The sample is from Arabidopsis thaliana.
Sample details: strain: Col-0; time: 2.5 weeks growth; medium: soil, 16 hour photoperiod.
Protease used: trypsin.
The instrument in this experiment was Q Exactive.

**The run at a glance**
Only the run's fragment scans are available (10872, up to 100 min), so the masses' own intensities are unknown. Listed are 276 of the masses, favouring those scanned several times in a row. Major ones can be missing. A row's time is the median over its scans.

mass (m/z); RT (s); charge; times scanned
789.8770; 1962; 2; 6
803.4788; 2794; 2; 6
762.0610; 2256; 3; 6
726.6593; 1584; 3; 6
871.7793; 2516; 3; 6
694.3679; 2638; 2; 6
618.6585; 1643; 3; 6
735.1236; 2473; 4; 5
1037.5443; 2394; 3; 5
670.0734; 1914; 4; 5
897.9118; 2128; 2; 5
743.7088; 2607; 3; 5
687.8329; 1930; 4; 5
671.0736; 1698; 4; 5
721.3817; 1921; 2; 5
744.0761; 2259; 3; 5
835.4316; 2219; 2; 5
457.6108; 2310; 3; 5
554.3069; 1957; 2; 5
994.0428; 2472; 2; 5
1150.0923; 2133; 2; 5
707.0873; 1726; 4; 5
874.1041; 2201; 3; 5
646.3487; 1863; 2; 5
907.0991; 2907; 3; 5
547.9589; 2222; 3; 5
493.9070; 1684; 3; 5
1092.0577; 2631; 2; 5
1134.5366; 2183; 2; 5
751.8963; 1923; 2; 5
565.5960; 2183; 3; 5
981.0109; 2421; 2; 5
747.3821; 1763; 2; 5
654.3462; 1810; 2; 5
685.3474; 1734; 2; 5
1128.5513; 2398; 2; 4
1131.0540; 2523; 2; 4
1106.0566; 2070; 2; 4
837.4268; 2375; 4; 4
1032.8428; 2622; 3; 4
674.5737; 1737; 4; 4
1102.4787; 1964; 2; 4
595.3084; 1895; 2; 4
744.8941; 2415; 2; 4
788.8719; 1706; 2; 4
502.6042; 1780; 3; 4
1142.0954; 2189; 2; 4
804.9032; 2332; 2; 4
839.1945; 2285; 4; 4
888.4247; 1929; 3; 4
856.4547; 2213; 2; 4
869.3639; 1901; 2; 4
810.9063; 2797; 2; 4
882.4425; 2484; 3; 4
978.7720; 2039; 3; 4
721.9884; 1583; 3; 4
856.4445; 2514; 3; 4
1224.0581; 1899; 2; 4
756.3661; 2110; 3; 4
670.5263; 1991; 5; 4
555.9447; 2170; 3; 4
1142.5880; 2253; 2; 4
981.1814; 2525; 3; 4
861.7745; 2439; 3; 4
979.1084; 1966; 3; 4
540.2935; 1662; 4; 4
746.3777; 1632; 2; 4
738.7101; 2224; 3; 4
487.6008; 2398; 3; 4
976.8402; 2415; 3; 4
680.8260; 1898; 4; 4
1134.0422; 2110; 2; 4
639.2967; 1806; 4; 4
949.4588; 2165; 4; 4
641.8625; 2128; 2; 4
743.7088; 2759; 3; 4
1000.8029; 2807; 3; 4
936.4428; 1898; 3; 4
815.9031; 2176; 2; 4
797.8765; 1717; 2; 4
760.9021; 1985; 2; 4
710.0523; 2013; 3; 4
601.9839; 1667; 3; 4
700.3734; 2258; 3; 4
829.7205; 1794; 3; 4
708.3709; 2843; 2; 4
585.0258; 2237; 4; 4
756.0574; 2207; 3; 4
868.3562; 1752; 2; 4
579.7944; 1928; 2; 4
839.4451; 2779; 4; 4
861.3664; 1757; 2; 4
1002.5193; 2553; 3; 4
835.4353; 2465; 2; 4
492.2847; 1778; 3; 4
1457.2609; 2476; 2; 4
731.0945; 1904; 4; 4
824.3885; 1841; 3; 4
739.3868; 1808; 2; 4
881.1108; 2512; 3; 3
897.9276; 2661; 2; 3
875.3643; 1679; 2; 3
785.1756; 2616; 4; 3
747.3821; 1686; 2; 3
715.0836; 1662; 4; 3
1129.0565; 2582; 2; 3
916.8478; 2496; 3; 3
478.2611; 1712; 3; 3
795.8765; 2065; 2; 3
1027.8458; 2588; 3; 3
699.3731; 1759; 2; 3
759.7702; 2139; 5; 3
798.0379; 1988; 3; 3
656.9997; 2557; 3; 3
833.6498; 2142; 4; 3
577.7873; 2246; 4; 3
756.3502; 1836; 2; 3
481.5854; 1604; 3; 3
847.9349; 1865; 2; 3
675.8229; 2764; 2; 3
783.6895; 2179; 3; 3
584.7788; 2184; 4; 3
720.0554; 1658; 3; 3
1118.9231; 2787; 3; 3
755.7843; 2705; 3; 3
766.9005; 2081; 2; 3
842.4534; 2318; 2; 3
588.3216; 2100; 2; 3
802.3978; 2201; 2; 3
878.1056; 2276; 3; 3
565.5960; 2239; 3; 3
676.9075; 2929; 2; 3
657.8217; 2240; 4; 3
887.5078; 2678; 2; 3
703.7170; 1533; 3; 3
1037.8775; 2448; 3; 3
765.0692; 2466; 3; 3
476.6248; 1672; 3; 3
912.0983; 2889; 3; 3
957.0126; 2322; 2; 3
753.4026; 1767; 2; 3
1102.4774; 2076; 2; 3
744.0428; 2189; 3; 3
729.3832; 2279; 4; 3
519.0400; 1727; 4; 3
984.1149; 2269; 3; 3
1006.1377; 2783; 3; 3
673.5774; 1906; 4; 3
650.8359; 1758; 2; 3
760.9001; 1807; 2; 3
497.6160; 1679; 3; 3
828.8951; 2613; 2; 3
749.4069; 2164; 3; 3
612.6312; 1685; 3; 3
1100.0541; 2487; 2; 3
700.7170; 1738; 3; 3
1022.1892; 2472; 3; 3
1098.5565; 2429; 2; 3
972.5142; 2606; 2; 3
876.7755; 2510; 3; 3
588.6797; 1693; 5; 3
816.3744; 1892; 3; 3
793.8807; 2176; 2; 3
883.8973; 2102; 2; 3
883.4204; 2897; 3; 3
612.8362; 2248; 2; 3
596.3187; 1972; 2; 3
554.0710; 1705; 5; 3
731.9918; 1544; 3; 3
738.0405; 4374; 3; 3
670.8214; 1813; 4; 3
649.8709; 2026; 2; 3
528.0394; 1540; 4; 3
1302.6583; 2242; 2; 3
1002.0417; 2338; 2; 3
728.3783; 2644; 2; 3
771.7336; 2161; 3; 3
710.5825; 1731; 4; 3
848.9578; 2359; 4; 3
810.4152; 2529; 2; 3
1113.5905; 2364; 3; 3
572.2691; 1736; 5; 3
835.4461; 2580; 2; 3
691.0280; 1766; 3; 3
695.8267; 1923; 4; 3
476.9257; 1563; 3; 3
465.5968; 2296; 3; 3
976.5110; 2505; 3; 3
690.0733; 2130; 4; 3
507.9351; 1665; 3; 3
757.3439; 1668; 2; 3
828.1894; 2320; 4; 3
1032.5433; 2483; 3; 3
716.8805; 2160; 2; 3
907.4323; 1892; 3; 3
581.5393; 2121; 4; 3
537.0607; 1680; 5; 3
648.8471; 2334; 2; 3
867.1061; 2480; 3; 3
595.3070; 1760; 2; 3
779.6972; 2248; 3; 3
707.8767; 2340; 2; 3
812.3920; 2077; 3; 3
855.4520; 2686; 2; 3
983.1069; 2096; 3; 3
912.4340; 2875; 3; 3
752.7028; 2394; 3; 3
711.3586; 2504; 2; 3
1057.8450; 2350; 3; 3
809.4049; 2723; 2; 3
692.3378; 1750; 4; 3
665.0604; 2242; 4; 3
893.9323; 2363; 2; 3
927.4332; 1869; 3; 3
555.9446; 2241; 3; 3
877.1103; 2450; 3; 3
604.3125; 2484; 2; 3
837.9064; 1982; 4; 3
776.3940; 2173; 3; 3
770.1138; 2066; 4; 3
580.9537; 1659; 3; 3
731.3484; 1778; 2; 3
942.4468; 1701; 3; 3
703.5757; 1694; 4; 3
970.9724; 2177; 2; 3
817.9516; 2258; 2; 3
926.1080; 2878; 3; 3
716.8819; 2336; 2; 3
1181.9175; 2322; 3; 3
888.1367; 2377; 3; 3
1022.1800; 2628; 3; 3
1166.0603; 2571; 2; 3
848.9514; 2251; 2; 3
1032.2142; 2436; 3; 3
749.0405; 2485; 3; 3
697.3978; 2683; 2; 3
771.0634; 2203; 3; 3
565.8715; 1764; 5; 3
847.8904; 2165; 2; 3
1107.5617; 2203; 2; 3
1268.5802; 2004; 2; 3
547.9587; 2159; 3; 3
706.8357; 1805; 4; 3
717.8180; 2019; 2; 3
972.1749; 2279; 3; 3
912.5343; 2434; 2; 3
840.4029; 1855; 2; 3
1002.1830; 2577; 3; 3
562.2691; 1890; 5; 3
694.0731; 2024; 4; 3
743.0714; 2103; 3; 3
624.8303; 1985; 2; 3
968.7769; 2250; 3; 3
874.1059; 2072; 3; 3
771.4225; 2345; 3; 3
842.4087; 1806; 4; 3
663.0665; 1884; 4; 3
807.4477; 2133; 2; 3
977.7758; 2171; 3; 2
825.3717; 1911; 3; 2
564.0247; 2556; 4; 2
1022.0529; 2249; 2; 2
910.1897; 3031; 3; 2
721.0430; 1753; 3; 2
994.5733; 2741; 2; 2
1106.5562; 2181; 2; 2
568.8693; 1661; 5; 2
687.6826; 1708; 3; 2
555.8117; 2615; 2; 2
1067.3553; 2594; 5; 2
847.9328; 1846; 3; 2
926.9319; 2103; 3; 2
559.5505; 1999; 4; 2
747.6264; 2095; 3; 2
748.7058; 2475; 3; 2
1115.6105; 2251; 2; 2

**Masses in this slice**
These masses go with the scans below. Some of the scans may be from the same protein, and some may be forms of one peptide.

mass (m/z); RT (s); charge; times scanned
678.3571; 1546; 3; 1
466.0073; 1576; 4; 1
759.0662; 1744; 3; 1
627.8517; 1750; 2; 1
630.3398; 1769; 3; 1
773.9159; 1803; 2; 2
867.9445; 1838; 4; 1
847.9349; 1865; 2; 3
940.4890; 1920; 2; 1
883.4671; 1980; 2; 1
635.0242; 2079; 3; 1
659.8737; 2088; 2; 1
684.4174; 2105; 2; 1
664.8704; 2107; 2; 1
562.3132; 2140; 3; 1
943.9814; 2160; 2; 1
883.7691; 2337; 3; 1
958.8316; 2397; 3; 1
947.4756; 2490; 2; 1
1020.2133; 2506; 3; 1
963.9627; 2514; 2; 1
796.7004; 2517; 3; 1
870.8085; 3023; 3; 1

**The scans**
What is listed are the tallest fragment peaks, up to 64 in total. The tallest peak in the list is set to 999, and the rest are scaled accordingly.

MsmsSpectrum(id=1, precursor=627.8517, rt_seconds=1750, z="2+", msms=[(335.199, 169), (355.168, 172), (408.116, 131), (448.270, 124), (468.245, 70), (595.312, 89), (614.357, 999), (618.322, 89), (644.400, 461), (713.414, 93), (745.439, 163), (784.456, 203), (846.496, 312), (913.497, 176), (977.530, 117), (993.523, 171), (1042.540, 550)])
Assignment: VIEEAVPEQLK
Estimated confidence: 0.99
Protein: Probable plastid-lipid-associated protein 13, chloroplastic (PAP13, Q8S9M1)
What each peak is: 468.25 is int. PEQL | 713.41 is y6 | 784.46 is y7 | 913.50 is y8 | 1042.54 is y9

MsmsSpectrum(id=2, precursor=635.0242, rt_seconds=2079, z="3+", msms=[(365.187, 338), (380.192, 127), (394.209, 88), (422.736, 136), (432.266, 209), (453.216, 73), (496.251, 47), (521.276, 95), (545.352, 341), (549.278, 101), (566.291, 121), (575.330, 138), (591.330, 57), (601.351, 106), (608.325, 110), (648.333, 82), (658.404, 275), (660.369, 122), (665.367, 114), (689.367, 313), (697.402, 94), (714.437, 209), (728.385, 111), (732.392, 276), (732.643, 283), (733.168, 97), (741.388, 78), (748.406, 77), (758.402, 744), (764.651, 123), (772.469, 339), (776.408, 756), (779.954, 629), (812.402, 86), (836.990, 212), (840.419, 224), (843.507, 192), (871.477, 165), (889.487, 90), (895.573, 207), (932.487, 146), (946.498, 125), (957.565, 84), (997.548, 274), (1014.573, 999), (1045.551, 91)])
Assignment: INHPLNSIGNANILVWK
Estimated confidence: 0.99
Protein: Uncharacterized protein At2g37660, chloroplastic (At2g37660, O80934)
What each peak is: 365.19 is b3 | 380.19 is b7-NH3++ | 432.27 is y3 | 545.35 is y4 | 566.29 is b11++ | 575.33 is b5 | 689.37 is b6 | 748.41 is a7 | 758.40 is b7-H2O | 772.47 is y6 | 776.41 is b7 | 843.51 is y7 | 871.48 is b8-H2O | 889.49 is b8 | 946.50 is b9 | 957.57 is y8 | 997.55 is y9-NH3 | 1014.57 is y9

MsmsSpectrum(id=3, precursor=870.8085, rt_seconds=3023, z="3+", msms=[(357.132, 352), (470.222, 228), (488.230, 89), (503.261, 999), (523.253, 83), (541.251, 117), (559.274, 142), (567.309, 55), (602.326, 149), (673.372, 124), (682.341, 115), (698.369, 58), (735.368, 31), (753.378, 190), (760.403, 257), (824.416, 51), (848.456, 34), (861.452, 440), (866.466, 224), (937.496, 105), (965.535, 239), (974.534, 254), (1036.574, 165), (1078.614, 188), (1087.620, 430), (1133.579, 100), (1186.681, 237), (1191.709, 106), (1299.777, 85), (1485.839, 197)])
Assignment: DTASIAPAVEGIDALVILTSAVPQMK
Estimated confidence: 0.90
Protein: Uncharacterized protein At2g37660, chloroplastic (At2g37660, O80934)
What each peak is: 470.22 is b5-H2O | 488.23 is b5 | 503.26 is y4 | 559.27 is b6 | 673.37 is y6 | 760.40 is y7 | 861.45 is y8 | 974.53 is y9 | 1087.62 is y10 | 1186.68 is y11 | 1299.78 is y12 | 1485.84 is y14

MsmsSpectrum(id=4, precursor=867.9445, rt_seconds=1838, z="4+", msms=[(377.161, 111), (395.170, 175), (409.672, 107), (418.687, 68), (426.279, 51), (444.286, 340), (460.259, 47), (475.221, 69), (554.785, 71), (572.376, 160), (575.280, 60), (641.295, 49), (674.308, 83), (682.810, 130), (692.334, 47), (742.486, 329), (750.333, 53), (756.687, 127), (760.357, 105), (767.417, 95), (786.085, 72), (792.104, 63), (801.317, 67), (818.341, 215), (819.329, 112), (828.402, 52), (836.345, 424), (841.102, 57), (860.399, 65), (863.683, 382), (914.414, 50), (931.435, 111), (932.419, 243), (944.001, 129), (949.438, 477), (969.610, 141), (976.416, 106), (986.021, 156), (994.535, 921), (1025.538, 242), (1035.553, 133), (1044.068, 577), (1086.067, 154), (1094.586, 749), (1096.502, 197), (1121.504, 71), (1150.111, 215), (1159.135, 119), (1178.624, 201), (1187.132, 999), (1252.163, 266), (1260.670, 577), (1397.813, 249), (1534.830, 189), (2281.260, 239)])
Assignment: QEHPESQIFGQTVTTNHHGELENLGIKPSLK
Estimated confidence: 0.90
Protein: NAD(P)-binding Rossmann-fold superfamily protein (EMB2799, Q8VZB1)
What each peak is: 377.16 is b3-H2O | 395.17 is b3 | 409.67 is b7-H2O++ | 418.69 is b7++ | 426.28 is y4-H2O | 444.29 is y4 | 475.22 is b8++ | 572.38 is y5 | 641.30 is b11++ | 682.81 is b12-H2O++ | 742.49 is y7 | 818.34 is b7-H2O | 819.33 is b7-NH3 | 836.35 is b7 | 863.68 is p-NH3++++ | 931.44 is b8-H2O | 932.42 is b8-NH3 | 944.00 is y17++ | 949.44 is b8 | 969.61 is y9 | 986.02 is y18-NH3++ | 994.54 is y18++ | 1025.54 is y28+++ | 1035.55 is y19-NH3++ | 1044.07 is y19++ | 1086.07 is y20-NH3++ | 1094.59 is y20++ | 1096.50 is b9 | 1150.11 is y21-NH3++ | 1178.62 is y22-NH3++ | 1187.13 is y22++ | 1252.16 is y23-NH3++ | 1260.67 is y23++ | 1397.81 is y13 | 1534.83 is y14

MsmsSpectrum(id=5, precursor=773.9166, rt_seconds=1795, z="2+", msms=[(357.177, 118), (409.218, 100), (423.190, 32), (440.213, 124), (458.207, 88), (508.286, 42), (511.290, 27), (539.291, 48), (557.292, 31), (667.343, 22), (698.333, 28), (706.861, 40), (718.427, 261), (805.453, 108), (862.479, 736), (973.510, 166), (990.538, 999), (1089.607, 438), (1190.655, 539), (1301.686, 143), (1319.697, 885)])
Assignment: VQETVQGSPLVYAR
Estimated confidence: 0.99
Protein: Probable plastid-lipid-associated protein 13, chloroplastic (PAP13, Q8S9M1)
What each peak is: 357.18 is b3 | 409.22 is y3 | 440.21 is b4-H2O | 508.29 is y4 | 557.29 is b5 | 667.34 is b6-H2O | 718.43 is y6 | 805.45 is y7 | 862.48 is y8 | 973.51 is y9-NH3 | 990.54 is y9 | 1089.61 is y10 | 1190.66 is y11 | 1301.69 is b12 | 1319.70 is y12

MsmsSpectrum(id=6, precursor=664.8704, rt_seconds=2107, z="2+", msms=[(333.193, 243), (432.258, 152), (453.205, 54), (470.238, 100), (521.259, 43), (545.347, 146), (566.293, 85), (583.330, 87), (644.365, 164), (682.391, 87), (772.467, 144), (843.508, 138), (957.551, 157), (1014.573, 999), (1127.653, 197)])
Compared with scan 2, the neutral mass is about 574.32 Da lighter. Shared peaks include that scan's y3, y4, y6, y7, y8 and y9.
Assignment: NSIGNANILVWK
Estimated confidence: 0.99
Protein: Uncharacterized protein At2g37660, chloroplastic (At2g37660, O80934)
What each peak is: 333.19 is y2 | 432.26 is y3 | 545.35 is y4 | 772.47 is y6 | 843.51 is y7 | 957.55 is y8 | 1014.57 is y9 | 1127.65 is y10

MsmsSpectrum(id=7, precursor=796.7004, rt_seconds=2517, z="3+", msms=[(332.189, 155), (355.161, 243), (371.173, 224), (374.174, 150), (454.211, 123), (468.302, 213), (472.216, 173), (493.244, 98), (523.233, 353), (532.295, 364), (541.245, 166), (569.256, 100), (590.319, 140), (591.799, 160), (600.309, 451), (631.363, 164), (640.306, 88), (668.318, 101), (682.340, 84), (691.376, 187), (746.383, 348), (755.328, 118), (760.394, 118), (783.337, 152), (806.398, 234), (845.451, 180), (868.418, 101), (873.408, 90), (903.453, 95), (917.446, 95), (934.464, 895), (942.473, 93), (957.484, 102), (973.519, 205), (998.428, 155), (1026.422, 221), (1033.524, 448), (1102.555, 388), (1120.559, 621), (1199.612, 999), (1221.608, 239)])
Assignment: PEFFFDDGAYPEQVDWIGQK
Estimated confidence: 0.99
Protein: Uncharacterized protein At2g37660, chloroplastic (At2g37660, O80934)
What each peak is: 332.19 is y3 | 355.16 is int. PEQ | 374.17 is b3 | 569.26 is int. PEQVD | 591.80 is y10-NH3++ | 600.31 is y10++ | 631.36 is y5 | 668.32 is b5 | 746.38 is y6 | 783.34 is b6 | 845.45 is y7 | 973.52 is y8 | 998.43 is a9 | 1026.42 is b9 | 1102.56 is y9 | 1199.61 is y10

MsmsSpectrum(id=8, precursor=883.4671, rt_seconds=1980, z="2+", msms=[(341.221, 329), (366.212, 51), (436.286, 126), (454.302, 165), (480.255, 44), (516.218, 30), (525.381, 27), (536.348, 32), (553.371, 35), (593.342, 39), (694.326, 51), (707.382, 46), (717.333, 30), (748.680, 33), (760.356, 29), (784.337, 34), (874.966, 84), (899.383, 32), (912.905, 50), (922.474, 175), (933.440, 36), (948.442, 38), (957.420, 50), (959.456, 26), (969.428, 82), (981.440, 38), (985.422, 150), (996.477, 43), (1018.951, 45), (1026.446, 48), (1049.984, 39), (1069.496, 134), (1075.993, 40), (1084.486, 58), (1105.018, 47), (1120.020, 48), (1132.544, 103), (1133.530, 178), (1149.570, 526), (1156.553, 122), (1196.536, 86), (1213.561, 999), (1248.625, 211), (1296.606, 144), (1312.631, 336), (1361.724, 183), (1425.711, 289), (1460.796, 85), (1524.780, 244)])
Assignment: QIVLVGSM[+15.9949]GGTNINHPL
Estimated confidence: 0.99
Protein: Uncharacterized protein At2g37660, chloroplastic (At2g37660, O80934)
What each peak is: 341.22 is b3 | 366.21 is y3 | 436.29 is b4-H2O | 454.30 is b4 | 480.26 is y4 | 536.35 is b5-NH3 | 553.37 is b5 | 593.34 is y5 | 707.38 is y6 | 922.47 is y9 | 1149.57 is y12-CH4SO | 1156.55 is y11 | 1196.54 is y12-NH3 | 1213.56 is y12 | 1248.63 is y13-CH4SO | 1312.63 is y13 | 1361.72 is y14-CH4SO | 1425.71 is y14 | 1524.78 is y15

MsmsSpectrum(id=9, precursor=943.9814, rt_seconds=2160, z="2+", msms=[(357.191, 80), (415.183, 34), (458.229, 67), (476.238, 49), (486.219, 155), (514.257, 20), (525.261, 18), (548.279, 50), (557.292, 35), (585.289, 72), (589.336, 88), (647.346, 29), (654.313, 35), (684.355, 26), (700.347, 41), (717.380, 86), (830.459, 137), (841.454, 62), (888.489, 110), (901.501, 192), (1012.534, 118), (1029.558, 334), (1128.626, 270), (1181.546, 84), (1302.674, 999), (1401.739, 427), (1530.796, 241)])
Assignment: ADVAEVC[+71.0371]VQALQLEEAK
Estimated confidence: 0.90
Protein: Uncharacterized protein At2g37660, chloroplastic (At2g37660, O80934)
What each peak is: 415.18 is int. DVAE | 458.23 is y4-H2O | 476.24 is y4 | 486.22 is b5 | 557.29 is a6 | 585.29 is b6 | 700.35 is y6-NH3 | 717.38 is y6 | 830.46 is y7 | 901.50 is y8 | 1012.53 is y9-NH3 | 1029.56 is y9 | 1128.63 is y10 | 1302.67 is y11 | 1401.74 is y12 | 1530.80 is y13

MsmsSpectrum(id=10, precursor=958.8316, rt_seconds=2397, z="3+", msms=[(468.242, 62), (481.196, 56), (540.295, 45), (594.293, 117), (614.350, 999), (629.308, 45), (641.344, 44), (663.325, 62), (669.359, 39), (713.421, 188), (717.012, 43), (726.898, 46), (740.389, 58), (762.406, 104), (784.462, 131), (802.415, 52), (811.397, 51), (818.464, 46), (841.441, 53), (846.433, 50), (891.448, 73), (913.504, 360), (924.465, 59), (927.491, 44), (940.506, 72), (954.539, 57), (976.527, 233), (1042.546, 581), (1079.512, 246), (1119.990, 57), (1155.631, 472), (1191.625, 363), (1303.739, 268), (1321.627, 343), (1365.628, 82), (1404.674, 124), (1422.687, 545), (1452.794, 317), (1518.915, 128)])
Against scan 1, this peptide measures about 1619.78 Da heavier. Shared peaks include that scan's y6, y7, y8 and y9.
Assignment: LKEEYVEGMLETPTVIEEAVPEQLK
Estimated confidence: 0.99
Protein: Probable plastid-lipid-associated protein 13, chloroplastic (PAP13, Q8S9M1)
What each peak is: 614.35 is y5 | 713.42 is y6 | 726.90 is y13++ | 762.41 is b6 | 784.46 is y7 | 891.45 is b7 | 913.50 is y8 | 1042.55 is y9 | 1079.51 is b9 | 1155.63 is y10 | 1321.63 is b11 | 1404.67 is b12-H2O | 1422.69 is b12 | 1452.79 is y13

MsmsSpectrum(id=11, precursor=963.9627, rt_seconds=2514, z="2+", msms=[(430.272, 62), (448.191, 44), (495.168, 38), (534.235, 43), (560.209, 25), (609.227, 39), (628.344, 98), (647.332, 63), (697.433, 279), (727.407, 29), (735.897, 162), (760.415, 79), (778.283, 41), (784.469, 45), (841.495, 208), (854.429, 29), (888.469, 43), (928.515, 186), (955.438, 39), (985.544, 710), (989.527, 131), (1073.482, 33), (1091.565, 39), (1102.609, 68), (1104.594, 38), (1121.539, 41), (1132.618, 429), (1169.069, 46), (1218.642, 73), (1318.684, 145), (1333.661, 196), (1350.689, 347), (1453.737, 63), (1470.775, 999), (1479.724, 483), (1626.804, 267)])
Assignment: WNFEW[+31.9898]FGSGSPGLLAAR
Estimated confidence: 0.90
Protein: Probable plastid-lipid-associated protein 13, chloroplastic (PAP13, Q8S9M1)
What each peak is: 430.27 is y4 | 448.19 is b3 | 560.21 is b4-NH3 | 609.23 is int. NFEW[+31.9898] | 697.43 is y7 | 778.28 is b5-NH3 | 784.47 is y8 | 841.50 is y9 | 928.52 is y10 | 955.44 is p-NH3++ | 985.54 is y11 | 1132.62 is y12 | 1333.66 is y13-NH3 | 1350.69 is y13 | 1479.72 is y14 | 1626.80 is y15

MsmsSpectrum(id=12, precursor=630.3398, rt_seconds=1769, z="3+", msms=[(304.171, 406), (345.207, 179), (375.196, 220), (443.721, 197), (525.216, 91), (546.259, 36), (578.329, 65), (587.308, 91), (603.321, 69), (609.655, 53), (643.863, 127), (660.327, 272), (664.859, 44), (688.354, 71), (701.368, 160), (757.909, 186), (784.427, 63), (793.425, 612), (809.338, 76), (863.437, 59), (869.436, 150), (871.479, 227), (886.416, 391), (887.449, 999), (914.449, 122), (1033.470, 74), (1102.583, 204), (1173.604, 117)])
Assignment: FK[+27.9949]ALDLASKPEGTGTPTK
Estimated confidence: 0.85
Protein: Uncharacterized protein At2g37660, chloroplastic (At2g37660, O80934)
What each peak is: 304.17 is b2 | 345.21 is y3 | 375.20 is b3 | 587.31 is y12++ | 603.32 is b5 | 643.86 is y13++ | 701.37 is y14++ | 757.91 is y15++ | 784.43 is y16-H2O++ | 793.43 is y16++ | 863.44 is b17-NH3++ | 869.44 is y9-H2O | 871.48 is y17++ | 887.45 is y9 | 1102.58 is y11 | 1173.60 is y12

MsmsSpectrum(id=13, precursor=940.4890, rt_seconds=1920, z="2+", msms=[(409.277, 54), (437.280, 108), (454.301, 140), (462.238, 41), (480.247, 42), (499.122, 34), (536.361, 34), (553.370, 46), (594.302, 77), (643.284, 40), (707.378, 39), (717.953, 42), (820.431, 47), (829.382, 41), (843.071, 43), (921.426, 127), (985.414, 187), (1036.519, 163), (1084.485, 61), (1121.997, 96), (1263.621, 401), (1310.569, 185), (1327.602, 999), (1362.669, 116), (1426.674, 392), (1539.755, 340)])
Compared with scan 8, this peptide measures about 114.04 Da heavier. Recurring here: that scan's b4 and b5. Moved by the same mass: that scan's y4 to 594.30 (y5 here), y5 to 707.38 (y6 here), y9 to 1036.52 (y10 here), y12 to 1327.60 (y13 here), y13 to 1426.67 (y14 here).
Assignment: QIVLVGSM[+15.9949]GGTNINHPLN
Estimated confidence: 0.90
Protein: Uncharacterized protein At2g37660, chloroplastic (At2g37660, O80934)
What each peak is: 437.28 is b4-NH3 | 454.30 is b4 | 553.37 is b5 | 594.30 is y5 | 707.38 is y6 | 1036.52 is y10 | 1310.57 is y13-NH3 | 1327.60 is y13 | 1362.67 is y14-CH4SO | 1426.67 is y14 | 1539.76 is y15

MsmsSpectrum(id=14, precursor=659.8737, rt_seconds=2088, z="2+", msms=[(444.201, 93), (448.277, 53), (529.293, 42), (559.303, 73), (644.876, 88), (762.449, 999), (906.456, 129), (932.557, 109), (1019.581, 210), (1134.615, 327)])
Assignment: LADSGIPYTIIR
Estimated confidence: 0.90
Protein: Uncharacterized protein At2g37660, chloroplastic (At2g37660, O80934)
What each peak is: 444.20 is b5 | 559.30 is y10-NH3++ | 762.45 is y6 | 932.56 is y8 | 1019.58 is y9 | 1134.62 is y10

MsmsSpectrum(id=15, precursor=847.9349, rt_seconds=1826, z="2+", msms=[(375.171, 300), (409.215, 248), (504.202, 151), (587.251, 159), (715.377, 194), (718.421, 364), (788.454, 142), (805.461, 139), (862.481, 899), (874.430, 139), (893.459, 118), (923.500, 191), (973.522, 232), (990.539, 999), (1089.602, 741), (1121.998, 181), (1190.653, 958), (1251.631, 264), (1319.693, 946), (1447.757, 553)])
Assignment: M[+15.9949]VQETVQGSPLVYAR at M+1
Estimated confidence: 0.99
Protein: Probable plastid-lipid-associated protein 13, chloroplastic (PAP13, Q8S9M1)
What each peak is: 375.17 is b3 | 409.22 is y3 | 587.25 is b5-H2O | 715.38 is y13-H2O++ | 718.42 is y6 | 805.46 is y7 | 862.48 is y8 | 973.52 is y9-NH3 | 990.54 is y9 | 1089.60 is y10 | 1190.65 is y11 | 1319.69 is y12 | 1447.76 is y13

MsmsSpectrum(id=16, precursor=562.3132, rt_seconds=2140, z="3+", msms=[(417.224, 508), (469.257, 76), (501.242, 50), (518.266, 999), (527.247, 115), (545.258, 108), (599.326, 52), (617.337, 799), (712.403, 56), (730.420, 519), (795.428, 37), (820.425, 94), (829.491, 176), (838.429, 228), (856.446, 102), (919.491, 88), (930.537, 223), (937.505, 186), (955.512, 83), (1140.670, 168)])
Assignment: AAATTEPLTVLVTGAGGR
Estimated confidence: 0.90
Protein: Uncharacterized protein At2g37660, chloroplastic (At2g37660, O80934)
What each peak is: 417.22 is y5 | 501.24 is y6-NH3 | 518.27 is y6 | 527.25 is b6-H2O | 545.26 is b6 | 599.33 is y7-H2O | 617.34 is y7 | 712.40 is y8-H2O | 730.42 is y8 | 829.49 is y9 | 838.43 is b9-H2O | 856.45 is b9 | 930.54 is y10 | 937.51 is b10-H2O | 955.51 is b10 | 1140.67 is y12

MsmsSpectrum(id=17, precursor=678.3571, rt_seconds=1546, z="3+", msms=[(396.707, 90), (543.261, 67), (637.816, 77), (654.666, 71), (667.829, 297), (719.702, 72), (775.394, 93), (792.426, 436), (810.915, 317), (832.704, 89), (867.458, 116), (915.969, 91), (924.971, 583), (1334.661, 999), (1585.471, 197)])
Assignment: ALDLASKPEGTGTPTK[+57.0215]DFK
Estimated confidence: 0.30
Protein: Uncharacterized protein At2g37660, chloroplastic (At2g37660, O80934), if the peptide is right
What each peak is: 667.83 is y12++ | 775.39 is y14++ | 792.43 is y6 | 810.92 is y15++ | 867.46 is y16++ | 915.97 is y17-H2O++ | 924.97 is y17++ | 1334.66 is y12

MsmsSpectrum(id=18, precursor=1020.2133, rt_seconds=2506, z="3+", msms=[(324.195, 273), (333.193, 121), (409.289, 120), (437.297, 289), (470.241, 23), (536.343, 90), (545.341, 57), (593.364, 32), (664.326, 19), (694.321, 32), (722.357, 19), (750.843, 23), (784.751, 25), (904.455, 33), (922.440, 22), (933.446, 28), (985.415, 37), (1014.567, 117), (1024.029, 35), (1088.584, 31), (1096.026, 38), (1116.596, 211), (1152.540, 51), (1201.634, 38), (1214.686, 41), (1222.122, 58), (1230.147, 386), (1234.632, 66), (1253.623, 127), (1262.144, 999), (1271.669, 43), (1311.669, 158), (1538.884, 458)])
Compared with scan 6, this peptide measures about 1729.89 Da heavier. Recurring here: that scan's y2, y4 and y9.
Assignment: [-17.0265]-QIVLVGSM[+15.9949]GGTNINHPLNSIGNANILVWK
Estimated confidence: 0.90
Protein: Uncharacterized protein At2g37660, chloroplastic (At2g37660, O80934)
What each peak is: 324.20 is b3 | 333.19 is y2 | 536.34 is b5 | 545.34 is y4 | 593.36 is b6 | 1014.57 is y9 | 1116.60 is y21++ | 1214.69 is y11 | 1230.15 is y24-CH4SO++ | 1253.62 is y24-NH3++ | 1262.14 is y24++ | 1311.67 is y25++ | 1538.88 is y14

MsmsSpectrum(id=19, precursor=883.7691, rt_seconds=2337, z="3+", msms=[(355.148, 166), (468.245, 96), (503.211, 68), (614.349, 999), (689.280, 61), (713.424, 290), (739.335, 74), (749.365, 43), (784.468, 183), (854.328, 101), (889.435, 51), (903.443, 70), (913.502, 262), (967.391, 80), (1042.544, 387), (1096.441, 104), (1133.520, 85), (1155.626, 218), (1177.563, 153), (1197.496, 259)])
Against scan 10, the neutral mass is about 225.19 Da lighter. Shared peaks include scan 10's y5, y6, y7, y8, y9 and y10. Shifted by that mass: that scan's b9 to 854.33 (b7 here), b11 to 1096.44 (b9 here), b12 to 1197.50 (b10 here).
Assignment: EEYVEGM[+15.9949]LETPTVIEEAVPEQLK
Estimated confidence: 0.90
Protein: Probable plastid-lipid-associated protein 13, chloroplastic (PAP13, Q8S9M1)
What each peak is: 468.25 is int. PEQL | 503.21 is b4-H2O | 614.35 is y5 | 689.28 is b6-H2O | 713.42 is y6 | 784.47 is y7 | 854.33 is b7 | 913.50 is y8 | 967.39 is b8 | 1042.54 is y9 | 1096.44 is b9 | 1155.63 is y10 | 1197.50 is b10

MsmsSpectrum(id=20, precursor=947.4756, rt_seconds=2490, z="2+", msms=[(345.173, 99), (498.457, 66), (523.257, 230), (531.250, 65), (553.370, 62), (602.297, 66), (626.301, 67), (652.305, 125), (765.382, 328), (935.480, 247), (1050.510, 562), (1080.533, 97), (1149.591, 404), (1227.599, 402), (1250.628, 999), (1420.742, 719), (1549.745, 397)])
Assignment: SSVAEGLTVDGILESW[+31.9898]AK
Estimated confidence: 0.85
Protein: Ribosomal RNA small subunit methyltransferase G (At2g45990, A0A178W200)
What each peak is: 345.17 is b4 | 523.26 is y4 | 531.25 is b6 | 652.31 is y5 | 765.38 is y6 | 935.48 is y8 | 1050.51 is y9 | 1149.59 is y10 | 1250.63 is y11 | 1420.74 is y13 | 1549.75 is y14

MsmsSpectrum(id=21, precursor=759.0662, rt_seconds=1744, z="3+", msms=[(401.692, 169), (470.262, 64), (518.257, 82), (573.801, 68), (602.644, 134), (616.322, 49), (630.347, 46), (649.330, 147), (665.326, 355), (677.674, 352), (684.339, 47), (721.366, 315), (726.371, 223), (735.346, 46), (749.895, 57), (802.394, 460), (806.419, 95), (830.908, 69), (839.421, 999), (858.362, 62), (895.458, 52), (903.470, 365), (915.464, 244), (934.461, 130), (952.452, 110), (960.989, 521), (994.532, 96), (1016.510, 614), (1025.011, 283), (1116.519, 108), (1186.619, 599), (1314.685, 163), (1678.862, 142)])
Assignment: LLQDKPEHQGLTLHFVEDR
Estimated confidence: 0.99
Protein: Ribosomal RNA small subunit methyltransferase G (At2g45990, A0A178W200)
What each peak is: 401.69 is y6++ | 470.26 is b4 | 518.26 is y4 | 573.80 is b10++ | 630.35 is b11++ | 649.33 is y11-NH3++ | 665.33 is y5 | 726.37 is y12++ | 802.39 is y6 | 830.91 is y14-NH3++ | 839.42 is y14++ | 903.47 is y15++ | 915.46 is y7 | 952.45 is y16-NH3++ | 960.99 is y16++ | 1016.51 is y8 | 1025.01 is y17++ | 1186.62 is y10 | 1314.69 is y11

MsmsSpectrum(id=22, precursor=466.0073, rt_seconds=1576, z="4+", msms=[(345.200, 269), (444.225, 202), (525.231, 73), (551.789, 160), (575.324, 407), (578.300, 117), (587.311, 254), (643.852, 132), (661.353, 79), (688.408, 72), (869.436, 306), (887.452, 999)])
Relative to scan 12, this peptide measures about 28.00 Da lighter. The peaks in common include that scan's y9, y12++ and y13++. Shifted by that mass: that scan's b5 to 575.32.
Assignment: FKALDLASKPEGTGTPTK
Estimated confidence: 0.90
Protein: Uncharacterized protein At2g37660, chloroplastic (At2g37660, O80934)
What each peak is: 444.23 is y9++ | 551.79 is y11++ | 575.32 is b5 | 578.30 is y12-H2O++ | 587.31 is y12++ | 643.85 is y13++ | 661.35 is y7 | 688.41 is b6 | 869.44 is y9-H2O | 887.45 is y9

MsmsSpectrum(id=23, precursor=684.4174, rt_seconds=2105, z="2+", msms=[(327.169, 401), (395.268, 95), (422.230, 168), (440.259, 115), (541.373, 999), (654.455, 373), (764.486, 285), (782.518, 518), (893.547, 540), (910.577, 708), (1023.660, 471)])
Assignment: AATTLQQLPALIK
Estimated confidence: 0.90
Protein: Probable plastid-lipid-associated protein 13, chloroplastic (PAP13, Q8S9M1)
What each peak is: 327.17 is b4-H2O | 395.27 is int. LPAL | 541.37 is y5 | 654.46 is y6 | 782.52 is y7 | 893.55 is y8-NH3 | 910.58 is y8 | 1023.66 is y9

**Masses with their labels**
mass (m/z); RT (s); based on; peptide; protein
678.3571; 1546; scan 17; ALDLASKPEGTGTPTK[+57.0215]DFK (only a guess); At2g37660, if the peptide is right
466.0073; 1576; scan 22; FKALDLASKPEGTGTPTK; At2g37660
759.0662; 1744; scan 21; LLQDKPEHQGLTLHFVEDR; Ribosomal RNA small subunit methyltransferase G (A0A178W200)
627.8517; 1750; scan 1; VIEEAVPEQLK; PAP13
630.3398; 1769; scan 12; FK[+27.9949]ALDLASKPEGTGTPTK; At2g37660
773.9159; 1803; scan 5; VQETVQGSPLVYAR; PAP13
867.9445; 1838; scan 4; QEHPESQIFGQTVTTNHHGELENLGIKPSLK; NAD(P)-binding Rossmann-fold superfamily protein (Q8VZB1)
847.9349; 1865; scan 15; M[+15.9949]VQETVQGSPLVYAR at M+1; PAP13
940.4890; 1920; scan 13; QIVLVGSM[+15.9949]GGTNINHPLN; At2g37660
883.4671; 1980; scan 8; QIVLVGSM[+15.9949]GGTNINHPL; At2g37660
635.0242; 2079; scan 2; INHPLNSIGNANILVWK; At2g37660
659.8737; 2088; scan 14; LADSGIPYTIIR; At2g37660
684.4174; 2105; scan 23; AATTLQQLPALIK; PAP13
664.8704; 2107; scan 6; NSIGNANILVWK; At2g37660
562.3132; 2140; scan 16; AAATTEPLTVLVTGAGGR; At2g37660
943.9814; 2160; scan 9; ADVAEVC[+71.0371]VQALQLEEAK; At2g37660
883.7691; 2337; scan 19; EEYVEGM[+15.9949]LETPTVIEEAVPEQLK; PAP13
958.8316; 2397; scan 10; LKEEYVEGMLETPTVIEEAVPEQLK; PAP13
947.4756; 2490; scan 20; SSVAEGLTVDGILESW[+31.9898]AK; Ribosomal RNA small subunit methyltransferase G (A0A178W200)
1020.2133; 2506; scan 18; [-17.0265]-QIVLVGSM[+15.9949]GGTNINHPLNSIGNANILVWK; At2g37660
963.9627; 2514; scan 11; WNFEW[+31.9898]FGSGSPGLLAAR; PAP13
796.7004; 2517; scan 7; PEFFFDDGAYPEQVDWIGQK; At2g37660
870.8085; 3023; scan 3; DTASIAPAVEGIDALVILTSAVPQMK; At2g37660

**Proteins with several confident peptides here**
- Scans 1, 5, 10, 11, 15, 19 and 23: 7 peptides of Probable plastid-lipid-associated protein 13, chloroplastic (PAP13, Q8S9M1). These scans cover residues 50-64, 127-143, 198-222 and 228-240 of its 299 residues.
- Scans 2, 3, 6, 7, 8, 9, 12, 13, 14, 16, 18 and 22: 11 peptides of Uncharacterized protein At2g37660, chloroplastic (At2g37660, O80934). These scans cover residues 70-87, 131-156, 167-186, 199-227, 234-245 and 278-312 of its 325 residues. Scan 17 may belong here too.
- Scans 20 and 21: 2 peptides of Ribosomal RNA small subunit methyltransferase G (At2g45990, A0A178W200). These scans cover residues 82-99 and 197-215 of its 268 residues.